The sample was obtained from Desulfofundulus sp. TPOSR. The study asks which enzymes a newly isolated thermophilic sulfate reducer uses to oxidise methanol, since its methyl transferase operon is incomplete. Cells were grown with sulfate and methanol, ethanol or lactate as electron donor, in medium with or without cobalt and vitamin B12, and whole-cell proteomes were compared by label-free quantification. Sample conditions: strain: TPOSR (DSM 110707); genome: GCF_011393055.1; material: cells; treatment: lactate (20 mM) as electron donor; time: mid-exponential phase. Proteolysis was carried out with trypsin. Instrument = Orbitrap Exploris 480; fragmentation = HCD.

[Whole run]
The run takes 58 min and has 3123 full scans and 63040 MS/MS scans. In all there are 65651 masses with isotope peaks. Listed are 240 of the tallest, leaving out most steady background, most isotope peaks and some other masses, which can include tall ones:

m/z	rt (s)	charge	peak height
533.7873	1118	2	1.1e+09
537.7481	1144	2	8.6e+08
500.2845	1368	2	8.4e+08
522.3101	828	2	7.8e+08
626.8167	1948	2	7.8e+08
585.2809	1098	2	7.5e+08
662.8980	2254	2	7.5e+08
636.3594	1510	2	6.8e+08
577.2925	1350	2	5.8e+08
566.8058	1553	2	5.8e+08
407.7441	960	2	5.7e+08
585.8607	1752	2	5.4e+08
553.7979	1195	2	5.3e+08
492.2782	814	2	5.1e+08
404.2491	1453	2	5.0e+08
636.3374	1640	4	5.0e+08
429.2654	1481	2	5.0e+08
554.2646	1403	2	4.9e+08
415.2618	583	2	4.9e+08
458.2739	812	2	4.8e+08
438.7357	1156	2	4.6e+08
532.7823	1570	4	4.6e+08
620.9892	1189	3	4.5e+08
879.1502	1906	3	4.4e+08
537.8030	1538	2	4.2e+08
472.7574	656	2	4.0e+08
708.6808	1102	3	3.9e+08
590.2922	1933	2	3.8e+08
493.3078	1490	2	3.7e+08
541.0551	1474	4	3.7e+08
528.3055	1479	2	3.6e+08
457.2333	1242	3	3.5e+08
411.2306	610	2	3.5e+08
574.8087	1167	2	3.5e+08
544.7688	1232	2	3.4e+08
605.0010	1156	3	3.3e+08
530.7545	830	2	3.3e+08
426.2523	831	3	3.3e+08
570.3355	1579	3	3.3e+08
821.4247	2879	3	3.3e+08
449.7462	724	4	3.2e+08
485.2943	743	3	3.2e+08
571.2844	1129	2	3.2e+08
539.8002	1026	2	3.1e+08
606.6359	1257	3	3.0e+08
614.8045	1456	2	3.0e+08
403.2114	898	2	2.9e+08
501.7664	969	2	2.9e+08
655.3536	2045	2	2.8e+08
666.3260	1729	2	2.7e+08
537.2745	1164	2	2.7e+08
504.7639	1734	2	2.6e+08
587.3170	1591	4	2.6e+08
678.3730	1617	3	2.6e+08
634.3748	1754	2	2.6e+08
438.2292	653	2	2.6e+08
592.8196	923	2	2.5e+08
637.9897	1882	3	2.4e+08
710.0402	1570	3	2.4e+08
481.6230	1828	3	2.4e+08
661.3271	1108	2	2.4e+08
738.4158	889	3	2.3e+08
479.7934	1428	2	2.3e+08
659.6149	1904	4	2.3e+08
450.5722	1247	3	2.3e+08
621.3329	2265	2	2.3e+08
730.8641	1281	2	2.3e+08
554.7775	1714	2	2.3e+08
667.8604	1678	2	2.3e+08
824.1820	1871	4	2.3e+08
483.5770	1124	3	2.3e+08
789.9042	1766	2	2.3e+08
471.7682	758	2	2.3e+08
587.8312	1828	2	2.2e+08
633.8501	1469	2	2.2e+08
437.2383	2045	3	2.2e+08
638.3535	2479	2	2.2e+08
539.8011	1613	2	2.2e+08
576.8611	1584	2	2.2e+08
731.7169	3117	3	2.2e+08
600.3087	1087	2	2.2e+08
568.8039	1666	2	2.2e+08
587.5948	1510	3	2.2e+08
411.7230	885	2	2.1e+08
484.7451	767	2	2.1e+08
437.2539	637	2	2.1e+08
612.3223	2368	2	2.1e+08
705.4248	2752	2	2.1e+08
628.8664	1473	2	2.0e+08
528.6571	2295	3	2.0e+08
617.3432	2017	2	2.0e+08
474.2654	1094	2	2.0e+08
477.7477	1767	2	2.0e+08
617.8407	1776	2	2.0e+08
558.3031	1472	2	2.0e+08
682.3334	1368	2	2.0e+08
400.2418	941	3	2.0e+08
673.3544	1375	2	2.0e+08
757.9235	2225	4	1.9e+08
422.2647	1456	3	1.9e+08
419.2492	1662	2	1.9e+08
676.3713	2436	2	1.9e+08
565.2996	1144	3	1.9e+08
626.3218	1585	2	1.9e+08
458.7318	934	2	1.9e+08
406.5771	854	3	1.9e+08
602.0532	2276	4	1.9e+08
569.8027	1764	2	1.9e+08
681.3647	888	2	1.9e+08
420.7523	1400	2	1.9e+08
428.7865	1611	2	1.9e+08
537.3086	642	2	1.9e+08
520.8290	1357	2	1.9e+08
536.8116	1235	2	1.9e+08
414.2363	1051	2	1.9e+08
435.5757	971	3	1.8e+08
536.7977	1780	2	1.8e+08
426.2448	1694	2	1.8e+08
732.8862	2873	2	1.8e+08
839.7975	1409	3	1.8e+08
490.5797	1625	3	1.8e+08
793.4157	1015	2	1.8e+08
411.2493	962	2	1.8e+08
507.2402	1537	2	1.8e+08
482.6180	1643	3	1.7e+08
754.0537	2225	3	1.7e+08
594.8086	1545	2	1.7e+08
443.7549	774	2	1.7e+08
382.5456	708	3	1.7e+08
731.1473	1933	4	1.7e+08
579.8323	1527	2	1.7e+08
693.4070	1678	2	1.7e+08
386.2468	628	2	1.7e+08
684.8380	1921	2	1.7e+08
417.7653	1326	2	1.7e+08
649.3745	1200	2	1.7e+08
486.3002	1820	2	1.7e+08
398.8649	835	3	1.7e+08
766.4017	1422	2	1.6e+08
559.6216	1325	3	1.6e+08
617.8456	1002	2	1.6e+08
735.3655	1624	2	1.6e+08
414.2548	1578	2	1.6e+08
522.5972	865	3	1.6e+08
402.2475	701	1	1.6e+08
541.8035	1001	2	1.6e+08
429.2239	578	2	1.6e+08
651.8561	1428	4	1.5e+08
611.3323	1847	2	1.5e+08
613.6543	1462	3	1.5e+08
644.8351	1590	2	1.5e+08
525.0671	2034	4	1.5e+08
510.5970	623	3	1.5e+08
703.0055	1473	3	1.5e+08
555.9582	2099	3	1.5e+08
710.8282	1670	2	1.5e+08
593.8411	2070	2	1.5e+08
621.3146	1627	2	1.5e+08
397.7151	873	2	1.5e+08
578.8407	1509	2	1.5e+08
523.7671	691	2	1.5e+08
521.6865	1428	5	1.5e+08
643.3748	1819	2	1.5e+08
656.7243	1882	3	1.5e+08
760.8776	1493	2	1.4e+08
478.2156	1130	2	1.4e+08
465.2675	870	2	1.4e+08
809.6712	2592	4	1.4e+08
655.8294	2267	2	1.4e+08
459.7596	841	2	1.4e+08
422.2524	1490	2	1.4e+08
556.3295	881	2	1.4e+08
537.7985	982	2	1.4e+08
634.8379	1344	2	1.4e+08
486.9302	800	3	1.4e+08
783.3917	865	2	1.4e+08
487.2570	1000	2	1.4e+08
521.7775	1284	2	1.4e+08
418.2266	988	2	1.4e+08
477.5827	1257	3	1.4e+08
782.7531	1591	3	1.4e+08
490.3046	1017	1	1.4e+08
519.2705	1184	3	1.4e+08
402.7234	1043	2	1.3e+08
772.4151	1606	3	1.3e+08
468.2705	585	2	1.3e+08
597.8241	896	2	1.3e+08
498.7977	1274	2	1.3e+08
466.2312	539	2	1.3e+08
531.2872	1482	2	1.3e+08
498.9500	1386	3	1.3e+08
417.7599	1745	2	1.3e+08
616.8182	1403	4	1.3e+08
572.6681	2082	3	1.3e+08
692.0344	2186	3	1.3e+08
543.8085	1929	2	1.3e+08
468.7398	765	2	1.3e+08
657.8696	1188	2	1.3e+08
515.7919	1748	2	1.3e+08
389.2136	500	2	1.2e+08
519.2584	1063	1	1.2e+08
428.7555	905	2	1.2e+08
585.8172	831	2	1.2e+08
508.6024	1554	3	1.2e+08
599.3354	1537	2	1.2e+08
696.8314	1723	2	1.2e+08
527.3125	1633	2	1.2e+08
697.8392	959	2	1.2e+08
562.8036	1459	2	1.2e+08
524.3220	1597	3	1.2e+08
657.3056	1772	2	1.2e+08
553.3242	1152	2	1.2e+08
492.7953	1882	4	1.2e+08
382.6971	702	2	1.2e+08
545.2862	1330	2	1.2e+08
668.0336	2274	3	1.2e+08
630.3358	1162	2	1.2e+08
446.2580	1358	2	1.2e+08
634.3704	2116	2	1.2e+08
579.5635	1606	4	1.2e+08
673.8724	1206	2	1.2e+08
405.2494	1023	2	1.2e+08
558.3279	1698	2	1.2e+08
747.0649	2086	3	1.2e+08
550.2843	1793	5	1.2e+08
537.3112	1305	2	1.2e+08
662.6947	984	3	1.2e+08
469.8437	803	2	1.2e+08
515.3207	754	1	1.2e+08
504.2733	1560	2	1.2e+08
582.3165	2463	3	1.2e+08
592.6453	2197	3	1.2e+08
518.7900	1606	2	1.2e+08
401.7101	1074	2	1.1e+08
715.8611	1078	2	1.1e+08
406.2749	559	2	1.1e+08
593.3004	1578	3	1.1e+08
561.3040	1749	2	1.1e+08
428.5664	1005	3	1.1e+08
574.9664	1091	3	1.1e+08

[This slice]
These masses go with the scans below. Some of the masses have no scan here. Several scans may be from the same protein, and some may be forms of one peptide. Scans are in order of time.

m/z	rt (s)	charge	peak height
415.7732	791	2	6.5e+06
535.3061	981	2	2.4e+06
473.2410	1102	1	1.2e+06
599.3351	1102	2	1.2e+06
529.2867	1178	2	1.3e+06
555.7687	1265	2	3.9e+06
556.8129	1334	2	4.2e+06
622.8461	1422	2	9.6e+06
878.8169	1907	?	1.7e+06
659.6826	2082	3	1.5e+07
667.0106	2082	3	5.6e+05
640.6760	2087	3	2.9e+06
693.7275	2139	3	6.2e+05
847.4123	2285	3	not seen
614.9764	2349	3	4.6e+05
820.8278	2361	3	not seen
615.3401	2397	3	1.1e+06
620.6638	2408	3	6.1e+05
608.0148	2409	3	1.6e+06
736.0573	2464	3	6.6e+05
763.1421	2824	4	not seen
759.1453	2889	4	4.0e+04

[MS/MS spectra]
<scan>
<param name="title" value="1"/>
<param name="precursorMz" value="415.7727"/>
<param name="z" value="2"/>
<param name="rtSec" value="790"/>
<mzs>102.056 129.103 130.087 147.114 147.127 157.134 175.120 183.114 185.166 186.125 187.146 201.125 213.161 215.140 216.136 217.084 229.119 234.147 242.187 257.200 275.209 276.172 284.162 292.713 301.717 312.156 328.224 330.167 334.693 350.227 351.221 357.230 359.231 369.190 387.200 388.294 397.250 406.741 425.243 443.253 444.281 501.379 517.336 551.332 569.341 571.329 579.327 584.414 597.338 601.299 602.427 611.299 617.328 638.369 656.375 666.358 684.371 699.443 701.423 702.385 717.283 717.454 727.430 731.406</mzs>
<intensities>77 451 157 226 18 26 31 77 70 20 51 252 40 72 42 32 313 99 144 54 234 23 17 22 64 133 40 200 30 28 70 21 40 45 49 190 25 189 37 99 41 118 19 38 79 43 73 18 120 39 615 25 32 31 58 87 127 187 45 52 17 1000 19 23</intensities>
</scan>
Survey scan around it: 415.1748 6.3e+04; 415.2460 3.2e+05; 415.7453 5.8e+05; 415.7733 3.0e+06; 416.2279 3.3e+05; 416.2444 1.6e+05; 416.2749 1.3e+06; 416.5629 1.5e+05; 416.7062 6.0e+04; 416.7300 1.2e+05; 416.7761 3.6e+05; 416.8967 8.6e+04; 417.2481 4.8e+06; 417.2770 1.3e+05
Sequence: IDTIIKK
Est. probability: 95%
Assigned peaks: 129.103: y(1)-H2O | 130.087: y(1)-NH3 | 147.114: y(1) | 187.146: int(TI-CO) | 201.125: a(2) | 215.140: int(TI) | 217.084: int(DT) | 229.119: b(2) | 242.187: int(IK) | 257.200: y(2)-H2O | 275.209: y(2) | 292.713: y(5)-H2O²⁺ | 301.717: y(5)²⁺ | 312.156: b(3)-H2O | 328.224: int(TII) | 330.167: b(3) | 350.227: y(6)-H2O²⁺ | 359.231: y(6)²⁺ | 388.294: y(3) | 425.243: b(4)-H2O | 443.253: b(4) | 501.379: y(4) | 584.414: y(5)-H2O | 602.427: y(5) | 699.443: y(6)-H2O | 717.454: y(6)

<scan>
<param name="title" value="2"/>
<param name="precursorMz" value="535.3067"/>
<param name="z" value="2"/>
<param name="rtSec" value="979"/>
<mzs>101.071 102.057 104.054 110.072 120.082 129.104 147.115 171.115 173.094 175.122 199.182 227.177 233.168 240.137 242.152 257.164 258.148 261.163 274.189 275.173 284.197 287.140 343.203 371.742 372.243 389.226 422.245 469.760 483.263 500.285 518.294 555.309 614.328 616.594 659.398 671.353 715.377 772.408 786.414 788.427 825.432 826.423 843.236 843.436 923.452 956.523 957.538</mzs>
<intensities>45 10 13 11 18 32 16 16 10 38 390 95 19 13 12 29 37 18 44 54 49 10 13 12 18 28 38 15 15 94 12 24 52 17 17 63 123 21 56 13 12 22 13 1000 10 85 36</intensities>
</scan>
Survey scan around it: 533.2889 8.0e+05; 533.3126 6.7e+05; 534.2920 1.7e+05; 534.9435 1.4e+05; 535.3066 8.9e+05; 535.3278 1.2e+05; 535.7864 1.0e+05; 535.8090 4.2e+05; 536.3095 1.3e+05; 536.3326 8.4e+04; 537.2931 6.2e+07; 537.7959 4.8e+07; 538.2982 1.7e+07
Sequence: IIGATNPEVR
Est. probability: 99%
Assigned peaks: 102.057: E immonium | 171.115: int(IG) | 173.094: int(AT) | 175.122: y(1) | 199.182: a(2) | 227.177: b(2) | 242.152: int(IGA) | 257.164: y(2)-NH3 | 274.189: y(2) | 284.197: b(3) | 469.760: y(9)-H2O²⁺ | 483.263: y(4)-NH3 | 500.285: y(4) | 614.328: y(5) | 715.377: y(6) | 786.414: y(7) | 825.432: y(8)-H2O | 843.436: y(8) | 956.523: y(9)

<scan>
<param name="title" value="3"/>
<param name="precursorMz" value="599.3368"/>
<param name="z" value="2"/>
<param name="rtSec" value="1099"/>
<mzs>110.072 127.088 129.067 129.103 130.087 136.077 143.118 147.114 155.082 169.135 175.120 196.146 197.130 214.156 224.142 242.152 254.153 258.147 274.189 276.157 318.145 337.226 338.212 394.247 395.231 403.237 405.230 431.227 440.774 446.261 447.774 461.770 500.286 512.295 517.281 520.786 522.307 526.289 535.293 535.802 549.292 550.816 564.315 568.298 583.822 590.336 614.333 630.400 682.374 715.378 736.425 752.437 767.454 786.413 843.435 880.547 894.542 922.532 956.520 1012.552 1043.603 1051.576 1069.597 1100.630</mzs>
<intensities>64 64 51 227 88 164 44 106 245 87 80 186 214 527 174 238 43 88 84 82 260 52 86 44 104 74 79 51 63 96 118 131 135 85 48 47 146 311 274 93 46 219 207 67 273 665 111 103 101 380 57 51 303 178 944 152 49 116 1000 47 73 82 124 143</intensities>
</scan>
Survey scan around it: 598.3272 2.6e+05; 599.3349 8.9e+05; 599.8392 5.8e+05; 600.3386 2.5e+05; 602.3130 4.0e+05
Compared with scan 2, the neutral mass is about 128.06 Da heavier. The peaks in common include that scan's y(1), y(2), y(4), y(5), y(6), y(7), y(8) and y(9).
Sequence: QIIGATNPEVR
Est. probability: 99%
Assigned peaks: 129.067: int(GA) | 175.120: y(1) | 214.156: a(2) | 224.142: b(2)-H2O | 242.152: b(2) | 274.189: y(2) | 337.226: b(3)-H2O | 338.212: b(3)-NH3 | 394.247: b(4)-H2O | 395.231: b(4)-NH3 | 403.237: y(3) | 500.286: y(4) | 590.336: precursor-H2O²⁺ | 614.333: y(5) | 715.378: y(6) | 786.413: y(7) | 843.435: y(8) | 956.520: y(9) | 1069.597: y(10)

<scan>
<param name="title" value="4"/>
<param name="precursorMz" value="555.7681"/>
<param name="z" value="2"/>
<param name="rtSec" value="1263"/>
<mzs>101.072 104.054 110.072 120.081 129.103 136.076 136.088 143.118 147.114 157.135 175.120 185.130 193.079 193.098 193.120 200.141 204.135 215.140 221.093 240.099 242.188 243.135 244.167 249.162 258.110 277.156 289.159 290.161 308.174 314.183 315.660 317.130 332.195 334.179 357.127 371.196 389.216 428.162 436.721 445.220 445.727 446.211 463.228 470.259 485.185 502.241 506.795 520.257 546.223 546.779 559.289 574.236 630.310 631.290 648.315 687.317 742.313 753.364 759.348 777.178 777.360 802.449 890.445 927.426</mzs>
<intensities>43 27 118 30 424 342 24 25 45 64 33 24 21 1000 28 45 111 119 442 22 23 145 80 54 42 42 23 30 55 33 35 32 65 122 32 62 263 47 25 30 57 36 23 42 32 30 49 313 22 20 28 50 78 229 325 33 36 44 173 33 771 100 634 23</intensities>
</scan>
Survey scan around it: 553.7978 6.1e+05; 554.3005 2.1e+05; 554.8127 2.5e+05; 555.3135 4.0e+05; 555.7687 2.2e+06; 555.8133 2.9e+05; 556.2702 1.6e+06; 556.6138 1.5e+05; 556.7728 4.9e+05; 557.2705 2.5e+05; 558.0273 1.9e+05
Sequence: GYLEQMGGAKG
Est. probability: 99%
Assigned peaks: 101.072: Q immonium | 104.054: M immonium | 136.076: Y immonium | 193.098: a(2) | 200.141: int(AK) | 204.135: y(2) | 215.140: int(LE-CO) | 221.093: b(2) | 240.099: int(EQ-H2O) | 243.135: int(LE) | 249.162: int(YL-CO) | 258.110: int(EQ) | 277.156: int(YL) | 314.183: y(4)-H2O | 317.130: int(QMG) | 332.195: y(4) | 334.179: b(3) | 371.196: int(LEQ) | 389.216: y(5) | 436.721: y(9)-H2O²⁺ | 445.727: y(9)²⁺ | 520.257: y(6) | 631.290: y(7)-NH3 | 648.315: y(7) | 759.348: y(8)-H2O | 777.360: y(8) | 890.445: y(9)

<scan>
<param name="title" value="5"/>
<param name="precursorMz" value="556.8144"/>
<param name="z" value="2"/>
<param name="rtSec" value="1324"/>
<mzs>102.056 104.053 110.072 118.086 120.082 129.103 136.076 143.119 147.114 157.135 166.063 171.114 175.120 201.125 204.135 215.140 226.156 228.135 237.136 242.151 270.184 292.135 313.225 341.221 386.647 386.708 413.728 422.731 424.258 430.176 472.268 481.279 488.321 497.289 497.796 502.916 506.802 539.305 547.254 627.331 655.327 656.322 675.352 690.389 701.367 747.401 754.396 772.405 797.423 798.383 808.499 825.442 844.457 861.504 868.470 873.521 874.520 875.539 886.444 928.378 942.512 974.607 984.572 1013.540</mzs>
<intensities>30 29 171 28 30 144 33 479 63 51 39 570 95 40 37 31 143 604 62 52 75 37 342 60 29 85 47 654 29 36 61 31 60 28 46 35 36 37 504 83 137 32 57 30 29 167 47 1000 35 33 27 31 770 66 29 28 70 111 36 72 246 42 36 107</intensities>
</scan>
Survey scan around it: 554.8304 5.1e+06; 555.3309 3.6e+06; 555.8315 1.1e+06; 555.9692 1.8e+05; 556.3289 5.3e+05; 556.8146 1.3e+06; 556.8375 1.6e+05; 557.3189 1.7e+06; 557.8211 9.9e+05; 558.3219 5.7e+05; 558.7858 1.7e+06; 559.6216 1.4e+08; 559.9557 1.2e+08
Sequence: VAGLPKPTGC[Propionamide]V
Est. probability: 99%
Assigned peaks: 118.086: y(1) | 143.119: a(2) | 171.114: b(2) | 226.156: int(PK) | 228.135: b(3) | 242.151: int(AGL) | 292.135: y(2) | 313.225: a(4) | 341.221: b(4) | 386.708: y(7)²⁺ | 424.258: int(PKPT) | 430.176: int(PTGC[Propionamide]) | 481.279: int(PKPTG) | 547.254: y(5) | 655.327: int(PKPTGC[Propionamide]) | 675.352: y(6) | 754.396: y(7)-H2O | 772.405: y(7) | 868.470: y(8)-NH3 | 942.512: y(9) | 1013.540: y(10)

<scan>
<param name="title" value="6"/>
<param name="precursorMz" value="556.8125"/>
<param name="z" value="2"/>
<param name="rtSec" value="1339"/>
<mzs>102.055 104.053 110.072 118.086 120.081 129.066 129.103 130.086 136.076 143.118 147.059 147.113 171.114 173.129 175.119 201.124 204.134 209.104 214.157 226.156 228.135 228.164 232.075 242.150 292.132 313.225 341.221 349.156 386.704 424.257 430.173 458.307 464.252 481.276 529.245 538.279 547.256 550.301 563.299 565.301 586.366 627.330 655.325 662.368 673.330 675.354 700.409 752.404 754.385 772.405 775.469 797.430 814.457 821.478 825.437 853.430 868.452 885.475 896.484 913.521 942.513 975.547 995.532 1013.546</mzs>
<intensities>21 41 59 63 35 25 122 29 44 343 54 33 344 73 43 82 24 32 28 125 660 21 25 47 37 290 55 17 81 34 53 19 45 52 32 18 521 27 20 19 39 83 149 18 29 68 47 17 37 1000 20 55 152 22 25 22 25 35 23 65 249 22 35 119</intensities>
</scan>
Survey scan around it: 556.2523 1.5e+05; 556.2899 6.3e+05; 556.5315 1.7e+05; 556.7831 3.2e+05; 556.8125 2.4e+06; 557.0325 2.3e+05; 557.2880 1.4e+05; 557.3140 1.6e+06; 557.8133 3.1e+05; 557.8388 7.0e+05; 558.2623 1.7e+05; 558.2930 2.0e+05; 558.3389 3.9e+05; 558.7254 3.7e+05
The same precursor as scan 5 and at about the same time. Recurring here: scan 5's y(1), y(2), y(5), y(6), y(7), y(7)²⁺, y(9) and y(10).
Sequence: VAGLPKPTGC[Propionamide]V
Est. probability: 99%
Assigned peaks: 118.086: y(1) | 129.066: int(AG) | 143.118: a(2) | 171.114: b(2) | 226.156: int(PK) | 228.135: b(3) | 232.075: int(GC[Propionamide]) | 242.150: int(AGL) | 292.132: y(2) | 313.225: a(4) | 341.221: b(4) | 349.156: y(3) | 386.704: y(7)²⁺ | 424.257: int(PKPT) | 481.276: int(PKPTG) | 529.245: y(5)-H2O | 547.256: y(5) | 655.325: int(PKPTGC[Propionamide]) | 675.354: y(6) | 754.385: y(7)-H2O | 772.405: y(7) | 821.478: b(9) | 868.452: y(8)-NH3 | 885.475: y(8) | 942.513: y(9) | 995.532: b(10) | 1013.546: y(10)

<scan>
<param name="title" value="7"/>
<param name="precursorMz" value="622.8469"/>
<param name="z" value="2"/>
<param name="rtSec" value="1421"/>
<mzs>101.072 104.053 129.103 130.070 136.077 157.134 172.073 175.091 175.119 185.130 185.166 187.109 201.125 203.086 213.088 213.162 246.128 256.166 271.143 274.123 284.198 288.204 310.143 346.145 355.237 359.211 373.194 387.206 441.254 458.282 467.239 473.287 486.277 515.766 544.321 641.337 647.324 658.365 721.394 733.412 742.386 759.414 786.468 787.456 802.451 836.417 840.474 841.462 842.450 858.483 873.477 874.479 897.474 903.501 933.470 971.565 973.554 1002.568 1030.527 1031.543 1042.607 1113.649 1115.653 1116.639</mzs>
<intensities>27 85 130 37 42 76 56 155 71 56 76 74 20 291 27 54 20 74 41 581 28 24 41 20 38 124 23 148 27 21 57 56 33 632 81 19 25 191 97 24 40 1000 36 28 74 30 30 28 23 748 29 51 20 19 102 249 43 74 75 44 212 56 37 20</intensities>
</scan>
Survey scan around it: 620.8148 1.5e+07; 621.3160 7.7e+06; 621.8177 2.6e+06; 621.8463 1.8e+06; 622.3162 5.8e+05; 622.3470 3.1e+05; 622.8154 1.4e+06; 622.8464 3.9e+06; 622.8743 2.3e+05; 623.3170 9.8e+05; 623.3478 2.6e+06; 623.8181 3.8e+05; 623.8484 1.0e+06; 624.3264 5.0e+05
Sequence: MAALVTNANAIR
Est. probability: 99%
Assigned peaks: 104.053: M immonium | 157.134: int(AL-CO) | 175.091: a(2) | 175.119: y(1) | 185.130: int(AL) | 185.166: int(LV-CO) | 201.125: int(VT) | 203.086: b(2) | 213.162: int(LV) | 246.128: a(3) | 256.166: int(AAL) | 274.123: b(3) | 284.198: int(ALV) | 288.204: y(2) | 355.237: int(AALV) | 359.211: a(4) | 387.206: b(4) | 458.282: a(5) | 473.287: y(4) | 486.277: b(5) | 544.321: y(5) | 641.337: y(6)-NH3 | 658.365: y(6) | 742.386: y(7)-NH3 | 759.414: y(7) | 840.474: y(8)-H2O | 841.462: y(8)-NH3 | 858.483: y(8) | 971.565: y(9) | 1042.607: y(10) | 1113.649: y(11)
Apparently also in the isolation window: DVPPDPIYNSK (2+, m/z 622.81): 721.394: y(6) | 836.417: y(7) | 933.470: y(8) | 1030.527: y(9)

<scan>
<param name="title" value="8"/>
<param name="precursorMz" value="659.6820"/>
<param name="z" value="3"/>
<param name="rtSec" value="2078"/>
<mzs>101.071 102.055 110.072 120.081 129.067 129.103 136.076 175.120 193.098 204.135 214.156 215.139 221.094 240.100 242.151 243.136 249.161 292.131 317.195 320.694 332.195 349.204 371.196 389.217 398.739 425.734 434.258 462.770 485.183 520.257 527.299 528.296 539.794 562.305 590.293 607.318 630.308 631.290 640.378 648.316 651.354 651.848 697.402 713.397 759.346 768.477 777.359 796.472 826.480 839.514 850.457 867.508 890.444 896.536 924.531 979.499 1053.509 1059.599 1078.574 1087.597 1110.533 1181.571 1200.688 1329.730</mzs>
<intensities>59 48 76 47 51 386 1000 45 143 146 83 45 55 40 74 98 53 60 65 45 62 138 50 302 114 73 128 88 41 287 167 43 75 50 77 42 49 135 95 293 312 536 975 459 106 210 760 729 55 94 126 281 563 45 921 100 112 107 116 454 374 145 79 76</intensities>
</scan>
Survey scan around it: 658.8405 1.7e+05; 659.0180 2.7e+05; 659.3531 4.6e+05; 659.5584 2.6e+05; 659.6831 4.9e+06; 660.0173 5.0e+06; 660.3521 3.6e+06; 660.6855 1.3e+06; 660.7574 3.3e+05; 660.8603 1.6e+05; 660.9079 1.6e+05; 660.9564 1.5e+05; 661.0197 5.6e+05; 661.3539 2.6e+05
Against scan 4, the neutral mass is about 866.50 Da heavier. Shared peaks include scan 4's y(2), y(4), y(5), y(6), y(7), y(8) and y(9). Shifted by that mass: scan 4's b(2) to 1087.597 (b(10) here), b(3) to 1200.688 (b(11) here).
Sequence: RLQELGVAGYLEQMGGAKG
Est. probability: 99%
Assigned peaks: 101.071: Q immonium | 102.055: E immonium | 129.067: int(AG) | 136.076: Y immonium | 193.098: int(GY-CO) | 204.135: y(2) | 214.156: int(LQ-CO) | 215.139: int(EL-CO) | 221.094: int(GY) | 242.151: int(LQ) | 243.136: int(EL) | 292.131: int(AGY) | 320.694: b(5)²⁺ | 332.195: y(4) | 349.204: b(6)²⁺ | 371.196: int(LQE) | 389.217: y(5) | 398.739: b(7)²⁺ | 434.258: b(8)²⁺ | 462.770: b(9)²⁺ | 520.257: y(6) | 527.299: b(4) | 631.290: y(7)-NH3 | 640.378: b(5) | 648.316: y(7) | 697.402: b(6) | 759.346: y(8)-H2O | 768.477: a(7) | 777.359: y(8) | 796.472: b(7) | 839.514: a(8) | 867.508: b(8) | 890.444: y(9) | 896.536: a(9) | 924.531: b(9) | 1053.509: y(10) | 1059.599: a(10) | 1087.597: b(10) | 1110.533: y(11) | 1181.571: y(12) | 1200.688: b(11) | 1329.730: b(12)

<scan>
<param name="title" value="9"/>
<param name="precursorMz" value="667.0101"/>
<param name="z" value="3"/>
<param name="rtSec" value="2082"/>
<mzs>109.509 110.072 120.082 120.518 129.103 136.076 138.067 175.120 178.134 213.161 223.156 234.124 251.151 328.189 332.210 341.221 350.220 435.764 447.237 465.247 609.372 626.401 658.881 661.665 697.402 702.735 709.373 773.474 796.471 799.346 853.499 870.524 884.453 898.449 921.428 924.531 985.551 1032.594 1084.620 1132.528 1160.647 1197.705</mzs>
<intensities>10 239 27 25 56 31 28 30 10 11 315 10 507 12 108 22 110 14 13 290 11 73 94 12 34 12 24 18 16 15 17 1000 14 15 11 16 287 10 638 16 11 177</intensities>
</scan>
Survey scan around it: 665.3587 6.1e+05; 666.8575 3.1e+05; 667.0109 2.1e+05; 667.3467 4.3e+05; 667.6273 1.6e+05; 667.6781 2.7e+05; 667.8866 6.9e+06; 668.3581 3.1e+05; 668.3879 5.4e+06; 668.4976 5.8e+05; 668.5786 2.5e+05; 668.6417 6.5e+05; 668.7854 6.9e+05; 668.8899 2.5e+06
Sequence: RLQELGVAGYLEQMGGAKG and a sodium ion in place of a proton (+21.982 Da), position not fixed by the fragments
Est. probability: 40%
Lower-ranked matches: something else - 60%
Assigned peaks: 136.076: Y immonium | 697.402: b(6) | 796.471: b(7) | 799.346: y(8) | 898.449: b(17)²⁺ | 924.531: b(9) | 1132.528: y(11)

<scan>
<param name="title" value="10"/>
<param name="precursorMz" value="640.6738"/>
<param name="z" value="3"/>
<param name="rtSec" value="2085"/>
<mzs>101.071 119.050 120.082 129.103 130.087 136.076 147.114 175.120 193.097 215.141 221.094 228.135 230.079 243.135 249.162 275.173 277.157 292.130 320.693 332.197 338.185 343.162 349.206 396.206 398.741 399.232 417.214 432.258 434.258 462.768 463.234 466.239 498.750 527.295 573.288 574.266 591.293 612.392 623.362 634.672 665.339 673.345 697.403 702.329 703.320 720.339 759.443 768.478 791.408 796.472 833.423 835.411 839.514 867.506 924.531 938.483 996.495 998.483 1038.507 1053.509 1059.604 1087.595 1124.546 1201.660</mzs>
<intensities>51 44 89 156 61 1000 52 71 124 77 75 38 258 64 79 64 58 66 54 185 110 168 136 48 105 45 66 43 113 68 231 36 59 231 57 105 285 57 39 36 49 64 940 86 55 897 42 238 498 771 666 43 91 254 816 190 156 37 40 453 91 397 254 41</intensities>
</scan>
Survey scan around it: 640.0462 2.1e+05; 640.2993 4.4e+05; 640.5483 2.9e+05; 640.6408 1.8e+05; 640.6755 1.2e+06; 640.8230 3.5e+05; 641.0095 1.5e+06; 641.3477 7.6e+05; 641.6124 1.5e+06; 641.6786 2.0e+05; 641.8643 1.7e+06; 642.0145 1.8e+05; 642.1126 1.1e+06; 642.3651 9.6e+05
Against scan 8, the neutral mass is about 57.02 Da lighter. Recurring here: scan 8's b(6)²⁺, b(7), b(7)²⁺, b(8), b(8)²⁺, b(9), b(9)²⁺ and b(10). Moved by the same mass: that scan's y(2) to 147.114 (y(1) here), y(4) to 275.173 (y(3) here), y(5) to 332.197 (y(4) here), y(6) to 463.234 (y(5) here), y(7) to 591.293 (y(6) here).
Sequence: RLQELGVAGYLEQMGGAK
Est. probability: 99%
Assigned peaks: 101.071: Q immonium | 129.103: y(1)-H2O | 130.087: y(1)-NH3 | 136.076: Y immonium | 147.114: y(1) | 193.097: int(GY-CO) | 215.141: int(EL-CO) | 221.094: int(GY) | 228.135: int(GVA) | 243.135: int(EL) | 249.162: int(YL-CO) | 275.173: y(3) | 277.157: int(YL) | 292.130: int(AGY) | 320.693: b(5)²⁺ | 332.197: y(4) | 349.206: b(6)²⁺ | 398.741: b(7)²⁺ | 417.214: y(8)²⁺ | 434.258: b(8)²⁺ | 462.768: b(9)²⁺ | 463.234: y(5) | 498.750: y(9)²⁺ | 527.295: b(4) | 574.266: y(6)-NH3 | 591.293: y(6) | 623.362: b(5)-NH3 | 634.672: precursor-H2O³⁺ | 697.403: b(6) | 702.329: y(7)-H2O | 703.320: y(7)-NH3 | 720.339: y(7) | 768.478: a(7) | 796.472: b(7) | 833.423: y(8) | 839.514: a(8) | 867.506: b(8) | 924.531: b(9) | 996.495: y(9) | 1053.509: y(10) | 1059.604: a(10) | 1087.595: b(10) | 1124.546: y(11)

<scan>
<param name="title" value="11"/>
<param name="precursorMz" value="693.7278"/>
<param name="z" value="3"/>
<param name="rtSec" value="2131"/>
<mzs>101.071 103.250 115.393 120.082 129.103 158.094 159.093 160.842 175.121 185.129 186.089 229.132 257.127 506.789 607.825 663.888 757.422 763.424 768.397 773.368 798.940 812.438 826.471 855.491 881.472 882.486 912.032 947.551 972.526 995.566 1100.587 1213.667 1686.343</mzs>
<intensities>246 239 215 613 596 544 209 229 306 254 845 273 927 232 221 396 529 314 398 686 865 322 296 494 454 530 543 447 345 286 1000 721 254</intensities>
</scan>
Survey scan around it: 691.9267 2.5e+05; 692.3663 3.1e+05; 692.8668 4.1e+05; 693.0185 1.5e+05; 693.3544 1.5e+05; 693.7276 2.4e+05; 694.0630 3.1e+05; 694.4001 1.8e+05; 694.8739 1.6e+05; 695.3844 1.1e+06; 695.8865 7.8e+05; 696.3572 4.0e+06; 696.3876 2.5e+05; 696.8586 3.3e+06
Sequence: NAAILAAQIIGATNPEVREK
Est. probability: 90%
Assigned peaks: 101.071: Q immonium | 129.103: y(1)-H2O | 158.094: a(2) | 185.129: int(AI) | 186.089: b(2) | 229.132: a(3) | 257.127: b(3) | 757.422: y(6) | 763.424: y(14)²⁺ | 798.940: y(15)²⁺ | 855.491: y(16)²⁺ | 912.032: y(17)²⁺ | 947.551: y(18)²⁺ | 972.526: y(8) | 1100.587: y(10) | 1213.667: y(11)

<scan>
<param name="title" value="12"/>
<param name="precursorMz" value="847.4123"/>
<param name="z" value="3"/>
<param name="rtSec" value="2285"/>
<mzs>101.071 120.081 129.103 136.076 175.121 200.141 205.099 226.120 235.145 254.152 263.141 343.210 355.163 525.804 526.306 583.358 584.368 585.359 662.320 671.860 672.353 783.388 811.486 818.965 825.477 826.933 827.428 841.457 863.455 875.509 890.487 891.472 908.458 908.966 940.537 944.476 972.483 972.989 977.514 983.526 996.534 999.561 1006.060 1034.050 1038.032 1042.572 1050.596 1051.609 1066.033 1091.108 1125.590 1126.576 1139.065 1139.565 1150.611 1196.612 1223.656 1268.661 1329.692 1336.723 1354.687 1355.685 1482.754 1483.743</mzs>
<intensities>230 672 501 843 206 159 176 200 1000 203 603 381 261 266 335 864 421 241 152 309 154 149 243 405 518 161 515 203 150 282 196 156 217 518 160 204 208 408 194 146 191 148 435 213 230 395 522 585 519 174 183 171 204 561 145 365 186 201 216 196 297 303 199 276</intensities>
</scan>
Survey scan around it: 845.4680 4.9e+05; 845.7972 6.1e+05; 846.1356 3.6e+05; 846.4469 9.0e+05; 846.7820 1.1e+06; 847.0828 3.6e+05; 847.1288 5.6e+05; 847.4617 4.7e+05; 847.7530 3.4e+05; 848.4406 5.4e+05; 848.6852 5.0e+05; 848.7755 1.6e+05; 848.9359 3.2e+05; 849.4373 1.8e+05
Sequence: VYFGEGAYGIQ[Deamidated]SAAETYFNKPAR
Est. probability: 90%
Assigned peaks: 120.081: F immonium | 136.076: Y immonium | 175.121: y(1) | 235.145: a(2) | 263.141: b(2) | 343.210: y(3) | 585.359: y(5) | 827.428: y(15)²⁺ | 908.966: y(16)²⁺ | 944.476: y(17)²⁺ | 972.989: y(18)²⁺ | 996.534: y(8) | 1066.033: y(20)²⁺ | 1125.590: y(9) | 1139.565: y(21)²⁺ | 1196.612: y(10) | 1354.687: y(12) | 1355.685: y(12) 13C | 1483.743: y(13)

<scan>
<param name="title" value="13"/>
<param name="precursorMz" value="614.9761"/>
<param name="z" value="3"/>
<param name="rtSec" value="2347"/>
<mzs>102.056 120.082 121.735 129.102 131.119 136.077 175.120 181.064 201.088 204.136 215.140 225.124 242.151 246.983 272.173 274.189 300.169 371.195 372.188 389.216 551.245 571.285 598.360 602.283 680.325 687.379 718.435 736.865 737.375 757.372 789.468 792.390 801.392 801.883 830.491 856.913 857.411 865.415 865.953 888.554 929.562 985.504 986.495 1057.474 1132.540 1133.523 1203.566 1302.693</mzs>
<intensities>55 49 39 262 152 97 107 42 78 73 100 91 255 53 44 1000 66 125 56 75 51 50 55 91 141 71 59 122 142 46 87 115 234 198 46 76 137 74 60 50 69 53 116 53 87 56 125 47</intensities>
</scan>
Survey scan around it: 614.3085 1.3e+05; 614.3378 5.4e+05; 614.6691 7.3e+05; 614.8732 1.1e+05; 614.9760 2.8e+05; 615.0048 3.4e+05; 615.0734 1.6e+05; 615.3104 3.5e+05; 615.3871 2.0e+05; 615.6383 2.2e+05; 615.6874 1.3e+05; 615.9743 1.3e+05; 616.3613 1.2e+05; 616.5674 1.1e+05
Sequence: LQELGVAGYLEQMGGAKG + a sodium ion in place of a proton (+21.982 Da) (site open)
Est. probability: 40%
Lower-ranked matches: something else - 60%
Assigned peaks: 102.056: E immonium | 136.077: Y immonium | 204.136: y(2) | 225.124: b(2)-NH3 | 242.151: b(2) | 371.195: b(3) | 372.188: y(5)-NH3 | 389.216: y(5) | 602.283: y(12)²⁺ | 680.325: y(14)²⁺ | 736.865: y(15)²⁺ | 792.390: y(16)-H2O²⁺ | 801.392: y(16)²⁺ | 856.913: y(17)-NH3²⁺ | 857.411: y(17)-NH3²⁺ 13C | 865.415: y(17)²⁺ | 1057.474: y(10)-H2O | 1203.566: y(12)

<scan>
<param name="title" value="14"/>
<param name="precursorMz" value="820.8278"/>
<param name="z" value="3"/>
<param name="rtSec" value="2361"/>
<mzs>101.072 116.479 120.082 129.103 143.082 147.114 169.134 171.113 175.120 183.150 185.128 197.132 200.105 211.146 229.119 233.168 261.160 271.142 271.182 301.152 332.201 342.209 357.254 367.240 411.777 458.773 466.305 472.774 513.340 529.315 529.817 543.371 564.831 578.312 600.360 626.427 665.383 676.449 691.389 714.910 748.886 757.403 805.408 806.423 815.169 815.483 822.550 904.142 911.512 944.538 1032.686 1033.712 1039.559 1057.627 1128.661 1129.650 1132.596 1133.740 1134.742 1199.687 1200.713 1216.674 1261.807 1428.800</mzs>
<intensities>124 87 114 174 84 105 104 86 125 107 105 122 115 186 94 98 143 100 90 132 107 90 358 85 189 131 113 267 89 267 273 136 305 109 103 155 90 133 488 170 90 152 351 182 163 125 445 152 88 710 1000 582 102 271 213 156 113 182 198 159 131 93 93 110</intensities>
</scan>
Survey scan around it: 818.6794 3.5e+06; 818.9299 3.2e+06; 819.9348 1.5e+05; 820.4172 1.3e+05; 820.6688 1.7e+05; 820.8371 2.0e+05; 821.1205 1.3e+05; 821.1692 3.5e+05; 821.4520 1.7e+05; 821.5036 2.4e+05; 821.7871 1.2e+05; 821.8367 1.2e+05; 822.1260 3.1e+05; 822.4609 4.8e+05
Sequence: AAGVAAHLPGVIAAQTPLPVIGVPIK
Est. probability: 90%
Assigned peaks: 101.072: Q immonium | 129.103: y(1)-H2O | 143.082: b(2) | 147.114: y(1) | 169.134: int(PV-CO) | 171.113: int(VA) | 183.150: int(LP-CO) | 185.128: int(IA) | 197.132: int(PV) | 200.105: b(3) | 211.146: int(LP) | 271.142: int(AAQ) | 301.152: int(AQT) | 357.254: y(3) | 367.240: int(LPGV) | 411.777: y(8)²⁺ | 466.305: int(PVIGV) | 472.774: b(11)²⁺ | 513.340: y(5) | 529.315: b(12)²⁺ | 529.817: b(12)²⁺ 13C | 564.831: b(13)²⁺ | 578.312: b(7) | 600.360: b(14)²⁺ | 626.427: y(6) | 691.389: b(8) | 714.910: b(16)²⁺ | 815.169: precursor-NH3³⁺ | 822.550: y(8) | 944.538: b(11) | 1032.686: y(10) | 1057.627: b(12) | 1128.661: b(13) | 1133.740: y(11) | 1134.742: y(11) 13C | 1199.687: b(14) | 1261.807: y(12) | 1428.800: b(16)

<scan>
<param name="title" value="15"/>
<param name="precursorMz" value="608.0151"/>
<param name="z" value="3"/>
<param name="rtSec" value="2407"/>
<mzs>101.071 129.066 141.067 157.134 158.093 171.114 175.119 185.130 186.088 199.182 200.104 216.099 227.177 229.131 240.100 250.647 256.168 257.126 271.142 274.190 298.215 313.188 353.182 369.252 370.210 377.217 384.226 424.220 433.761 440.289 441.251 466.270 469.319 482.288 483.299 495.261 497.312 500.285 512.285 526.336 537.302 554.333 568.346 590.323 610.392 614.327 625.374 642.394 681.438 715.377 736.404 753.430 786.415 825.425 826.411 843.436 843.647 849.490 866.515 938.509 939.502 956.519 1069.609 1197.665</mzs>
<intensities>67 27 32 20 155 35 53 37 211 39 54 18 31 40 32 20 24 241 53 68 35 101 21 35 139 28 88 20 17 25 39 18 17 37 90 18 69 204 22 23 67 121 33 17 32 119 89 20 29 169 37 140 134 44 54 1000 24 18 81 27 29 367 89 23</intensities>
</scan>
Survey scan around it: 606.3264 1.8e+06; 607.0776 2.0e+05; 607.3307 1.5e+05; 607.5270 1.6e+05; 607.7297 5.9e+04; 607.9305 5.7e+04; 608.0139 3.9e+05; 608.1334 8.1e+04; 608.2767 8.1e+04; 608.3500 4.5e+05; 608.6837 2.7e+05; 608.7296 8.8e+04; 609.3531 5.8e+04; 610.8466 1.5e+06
Compared with scan 11, the neutral mass is about 257.14 Da lighter. Recurring here: scan 11's b(2) and b(3). Shifted by that mass: scan 11's y(6) to 500.285 (y(4) here), y(8) to 715.377 (y(6) here), y(10) to 843.436 (y(8) here), y(11) to 956.519 (y(9) here).
Sequence: NAAILAAQIIGATNPEVR
Est. probability: 99%
Assigned peaks: 101.071: Q immonium | 129.066: int(GA) | 157.134: int(AI-CO) | 158.093: a(2) | 171.114: int(IG) | 175.119: y(1) | 185.130: int(AI) | 186.088: b(2) | 199.182: int(IL-CO) | 200.104: int(AQ) | 216.099: int(TN) | 227.177: int(IL) | 229.131: a(3) | 240.100: b(3)-NH3 | 250.647: y(4)²⁺ | 256.168: int(AAI) | 257.126: b(3) | 271.142: int(AAQ) | 274.190: y(2) | 298.215: int(AIL) | 313.188: int(AQI) | 353.182: b(4)-NH3 | 369.252: int(AAIL) | 370.210: b(4) | 384.226: int(LAAQ) | 466.270: b(5)-NH3 | 483.299: b(5) | 500.285: y(4) | 526.336: a(6) | 537.302: b(6)-NH3 | 554.333: b(6) | 614.327: y(5) | 625.374: b(7) | 715.377: y(6) | 736.404: b(8)-NH3 | 753.430: b(8) | 786.415: y(7) | 825.425: y(8)-H2O | 826.411: y(8)-NH3 | 843.436: y(8) | 849.490: b(9)-NH3 | 866.515: b(9) | 938.509: y(9)-H2O | 939.502: y(9)-NH3 | 956.519: y(9) | 1069.609: y(10) | 1197.665: y(11)

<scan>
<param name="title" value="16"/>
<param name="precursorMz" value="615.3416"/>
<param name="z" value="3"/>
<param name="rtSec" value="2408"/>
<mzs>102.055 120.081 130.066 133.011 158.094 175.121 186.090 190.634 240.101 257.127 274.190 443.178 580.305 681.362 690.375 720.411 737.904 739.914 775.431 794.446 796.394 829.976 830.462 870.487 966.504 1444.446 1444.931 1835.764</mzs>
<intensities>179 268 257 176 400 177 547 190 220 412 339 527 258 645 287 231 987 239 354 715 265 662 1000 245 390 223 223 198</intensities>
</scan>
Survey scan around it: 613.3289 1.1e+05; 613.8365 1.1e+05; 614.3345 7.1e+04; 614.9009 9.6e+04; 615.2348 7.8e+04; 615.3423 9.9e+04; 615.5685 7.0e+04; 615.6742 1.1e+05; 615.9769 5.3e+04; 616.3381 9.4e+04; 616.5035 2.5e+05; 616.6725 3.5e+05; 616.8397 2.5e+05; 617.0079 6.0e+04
Sequence: NAAILAAQIIGATNPEVR, carrying a sodium ion in place of a proton (+21.982 Da) at an undetermined site
Est. probability: 40%
Lower-ranked matches: something else - 60%
Assigned peaks: 158.094: a(2) | 175.121: y(1) | 186.090: b(2) | 240.101: b(3)-NH3 | 257.127: b(3) | 274.190: y(2) | 681.362: y(13)²⁺ | 737.904: y(14)²⁺ | 794.446: y(15)²⁺ | 829.976: y(16)²⁺

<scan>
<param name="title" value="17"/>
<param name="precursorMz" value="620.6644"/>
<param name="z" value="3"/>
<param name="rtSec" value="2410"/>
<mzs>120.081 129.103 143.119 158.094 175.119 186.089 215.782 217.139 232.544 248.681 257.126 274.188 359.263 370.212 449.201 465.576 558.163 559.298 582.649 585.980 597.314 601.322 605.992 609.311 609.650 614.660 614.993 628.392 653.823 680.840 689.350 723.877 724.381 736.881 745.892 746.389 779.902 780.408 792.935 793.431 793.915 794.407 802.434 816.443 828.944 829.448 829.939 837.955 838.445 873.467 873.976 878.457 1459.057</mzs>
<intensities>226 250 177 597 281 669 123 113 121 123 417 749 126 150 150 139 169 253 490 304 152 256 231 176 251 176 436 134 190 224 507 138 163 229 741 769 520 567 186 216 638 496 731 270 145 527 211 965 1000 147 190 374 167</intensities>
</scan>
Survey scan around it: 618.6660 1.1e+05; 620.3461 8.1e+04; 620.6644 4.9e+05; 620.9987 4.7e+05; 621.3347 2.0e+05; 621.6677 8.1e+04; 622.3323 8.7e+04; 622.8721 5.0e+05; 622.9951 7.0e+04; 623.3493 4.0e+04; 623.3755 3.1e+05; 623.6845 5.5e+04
Sequence: NAAILAAQIIGATNPEVR, carrying a calcium ion in place of two protons (+37.947 Da) at an undetermined site
Est. probability: 40%
Lower-ranked matches: something else - 60%
Assigned peaks: 158.094: a(2) | 175.119: y(1) | 186.089: b(2) | 257.126: b(3) | 274.188: y(2) | 370.212: b(4) | 582.649: y(17)³⁺ | 609.311: y(11)-H2O²⁺ | 614.660: precursor-H2O³⁺ | 614.993: precursor-NH3³⁺ | 653.823: y(12)²⁺ | 680.840: y(13)-NH3²⁺ | 689.350: y(13)²⁺ | 736.881: y(14)-H2O²⁺ | 745.892: y(14)²⁺ | 746.389: y(14)²⁺ 13C | 793.431: y(15)-H2O²⁺ | 793.915: y(15)-NH3²⁺ | 802.434: y(15)²⁺ | 828.944: y(16)-H2O²⁺ | 829.448: y(16)-NH3²⁺ | 837.955: y(16)²⁺ | 873.467: y(17)²⁺ | 873.976: y(17)²⁺ 13C

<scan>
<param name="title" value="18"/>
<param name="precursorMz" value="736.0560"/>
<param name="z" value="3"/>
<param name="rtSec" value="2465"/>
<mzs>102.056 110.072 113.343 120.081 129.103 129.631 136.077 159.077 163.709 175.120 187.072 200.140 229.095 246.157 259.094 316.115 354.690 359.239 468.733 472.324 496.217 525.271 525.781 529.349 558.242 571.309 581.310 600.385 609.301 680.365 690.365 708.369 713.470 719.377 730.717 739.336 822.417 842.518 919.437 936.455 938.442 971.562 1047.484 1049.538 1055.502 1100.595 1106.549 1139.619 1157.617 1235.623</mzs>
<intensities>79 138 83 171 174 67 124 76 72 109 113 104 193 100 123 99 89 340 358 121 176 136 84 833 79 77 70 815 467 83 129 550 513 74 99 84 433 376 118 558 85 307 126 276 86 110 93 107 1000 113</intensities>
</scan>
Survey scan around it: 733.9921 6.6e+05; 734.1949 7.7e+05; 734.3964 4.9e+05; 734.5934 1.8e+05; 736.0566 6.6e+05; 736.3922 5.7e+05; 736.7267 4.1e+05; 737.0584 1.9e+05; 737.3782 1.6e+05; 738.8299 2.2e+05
Sequence: HTAADLVNNLGEEELAGIIAR
Est. probability: 99%
Assigned peaks: 102.056: E immonium | 110.072: H immonium | 159.077: int(AD-CO) | 175.120: y(1) | 187.072: int(AD) | 229.095: int(NN) | 246.157: y(2) | 259.094: int(EE) | 316.115: int(GEE) | 354.690: b(7)²⁺ | 359.239: y(3) | 468.733: b(9)²⁺ | 472.324: y(4) | 496.217: b(5) | 525.271: b(10)²⁺ | 529.349: y(5) | 581.310: a(6) | 600.385: y(6) | 609.301: b(6) | 690.365: b(7)-H2O | 708.369: b(7) | 713.470: y(7) | 822.417: b(8) | 842.518: y(8) | 919.437: b(9)-NH3 | 936.455: b(9) | 971.562: y(9) | 1049.538: b(10) | 1100.595: y(10) | 1106.549: b(11) | 1139.619: y(11)-H2O | 1157.617: y(11) | 1235.623: b(12)

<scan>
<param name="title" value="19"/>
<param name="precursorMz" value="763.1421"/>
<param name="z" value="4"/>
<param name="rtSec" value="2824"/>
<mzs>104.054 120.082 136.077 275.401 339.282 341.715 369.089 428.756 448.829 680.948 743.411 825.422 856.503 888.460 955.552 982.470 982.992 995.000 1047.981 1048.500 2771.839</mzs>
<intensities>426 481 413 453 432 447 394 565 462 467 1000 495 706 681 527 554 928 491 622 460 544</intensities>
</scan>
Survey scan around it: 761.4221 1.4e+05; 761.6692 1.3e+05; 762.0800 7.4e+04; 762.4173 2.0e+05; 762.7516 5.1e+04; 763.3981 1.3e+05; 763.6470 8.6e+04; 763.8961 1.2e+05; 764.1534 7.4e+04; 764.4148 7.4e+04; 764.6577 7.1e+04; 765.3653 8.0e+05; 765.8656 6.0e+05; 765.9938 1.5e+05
Sequence: M[Oxidation]TKPLVGIVMGSDSDLPVMKEAVDMLEK
Est. probability: 60%
Lower-ranked matches: something else - 40%
Assigned peaks: 104.054: M immonium | 428.756: b(8)²⁺ | 743.411: b(7) | 856.503: b(8) | 955.552: b(9) | 982.470: y(18)²⁺ | 1047.981: y(19)²⁺

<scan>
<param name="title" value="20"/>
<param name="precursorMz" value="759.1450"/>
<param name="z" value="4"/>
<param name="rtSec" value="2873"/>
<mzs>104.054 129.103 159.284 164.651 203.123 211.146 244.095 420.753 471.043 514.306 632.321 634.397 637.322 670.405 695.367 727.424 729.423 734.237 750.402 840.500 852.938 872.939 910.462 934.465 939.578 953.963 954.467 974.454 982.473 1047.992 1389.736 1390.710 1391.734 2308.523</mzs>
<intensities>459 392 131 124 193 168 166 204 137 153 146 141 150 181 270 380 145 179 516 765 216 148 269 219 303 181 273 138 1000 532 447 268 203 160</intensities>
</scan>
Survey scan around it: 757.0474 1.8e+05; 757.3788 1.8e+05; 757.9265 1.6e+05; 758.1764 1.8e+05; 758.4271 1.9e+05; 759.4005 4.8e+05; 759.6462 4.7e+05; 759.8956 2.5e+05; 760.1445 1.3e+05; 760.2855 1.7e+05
Sequence: MTKPLVGIVMGSDSDLPVMKEAVDMLEK
Est. probability: 90%
Assigned peaks: 104.054: M immonium | 129.103: y(1)-H2O | 211.146: int(PL) | 420.753: b(8)²⁺ | 670.405: b(6) | 695.367: y(12)²⁺ | 727.424: b(7) | 840.500: b(8) | 852.938: y(15)²⁺ | 910.462: y(16)²⁺ | 934.465: y(8) | 939.578: b(9) | 953.963: y(17)²⁺ | 954.467: y(17)²⁺ 13C | 982.473: y(18)²⁺ | 1047.992: y(19)²⁺ | 1389.736: y(12)

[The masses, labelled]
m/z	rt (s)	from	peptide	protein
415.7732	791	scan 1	IDTIIKK	Chaperonin GroEL (HSP60 family) (A0A1M6AB89)
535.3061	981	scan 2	IIGATNPEVR	purE
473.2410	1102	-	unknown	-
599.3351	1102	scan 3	QIIGATNPEVR	purE
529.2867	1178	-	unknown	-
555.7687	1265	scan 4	GYLEQMGGAKG	purE
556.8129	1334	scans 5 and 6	VAGLPKPTGC[Propionamide]V	tRNA 2-thiouridine synthesizing protein E (A0A1M6DA88)
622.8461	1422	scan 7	MAALVTNANAIR	Chaperonin GroEL (HSP60 family) (A0A1M6AB89)
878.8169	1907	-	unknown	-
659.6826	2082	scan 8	RLQELGVAGYLEQMGGAKG	purE
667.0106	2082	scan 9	RLQELGVAGYLEQMGGAKG, carrying a sodium ion in place of a proton (+21.982 Da) at an undetermined site (only a guess)	purE, if the peptide is right
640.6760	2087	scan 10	RLQELGVAGYLEQMGGAK	purE
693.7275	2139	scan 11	NAAILAAQIIGATNPEVREK	purE
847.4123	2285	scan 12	VYFGEGAYGIQ[Deamidated]SAAETYFNKPAR	Penicillin-binding protein 1A (A0A1M6F5J0)
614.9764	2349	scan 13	LQELGVAGYLEQMGGAKG and a sodium ion in place of a proton (+21.982 Da), position not fixed by the fragments (only a guess)	purE, if the peptide is right
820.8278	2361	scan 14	AAGVAAHLPGVIAAQTPLPVIGVPIK	purE
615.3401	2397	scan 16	NAAILAAQIIGATNPEVR with a sodium ion in place of a proton (+21.982 Da); the site is not settled (only a guess)	purE, if the peptide is right
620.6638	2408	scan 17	NAAILAAQIIGATNPEVR + a calcium ion in place of two protons (+37.947 Da) (site open) (only a guess)	purE, if the peptide is right
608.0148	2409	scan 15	NAAILAAQIIGATNPEVR	purE
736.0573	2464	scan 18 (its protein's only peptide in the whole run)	HTAADLVNNLGEEELAGIIAR	rsmH (rests on one peptide)
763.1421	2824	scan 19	M[Oxidation]TKPLVGIVMGSDSDLPVMKEAVDMLEK (uncertain)	purE, if the peptide is right
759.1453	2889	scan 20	MTKPLVGIVMGSDSDLPVMKEAVDMLEK	purE

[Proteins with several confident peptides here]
- Scans 1 and 7: 2 peptides of Chaperonin GroEL (HSP60 family) (SAMN02745219_00085, A0A1M6AB89, Desulfofundulus thermosubterraneus). These scans cover residues 17-28 and 502-508 of its 522 residues.
- Scans 2, 3, 4, 8, 10, 11, 14, 15 and 20: 9 peptides of N5-carboxyaminoimidazole ribonucleotide mutase (purE, A0A1M6IVV6, Desulfofundulus thermosubterraneus). These scans cover residues 1-28, 65-90, 122-141 and 159-177 of its 177 residues. Scans 9, 13, 16, 17 and 19 may belong here too.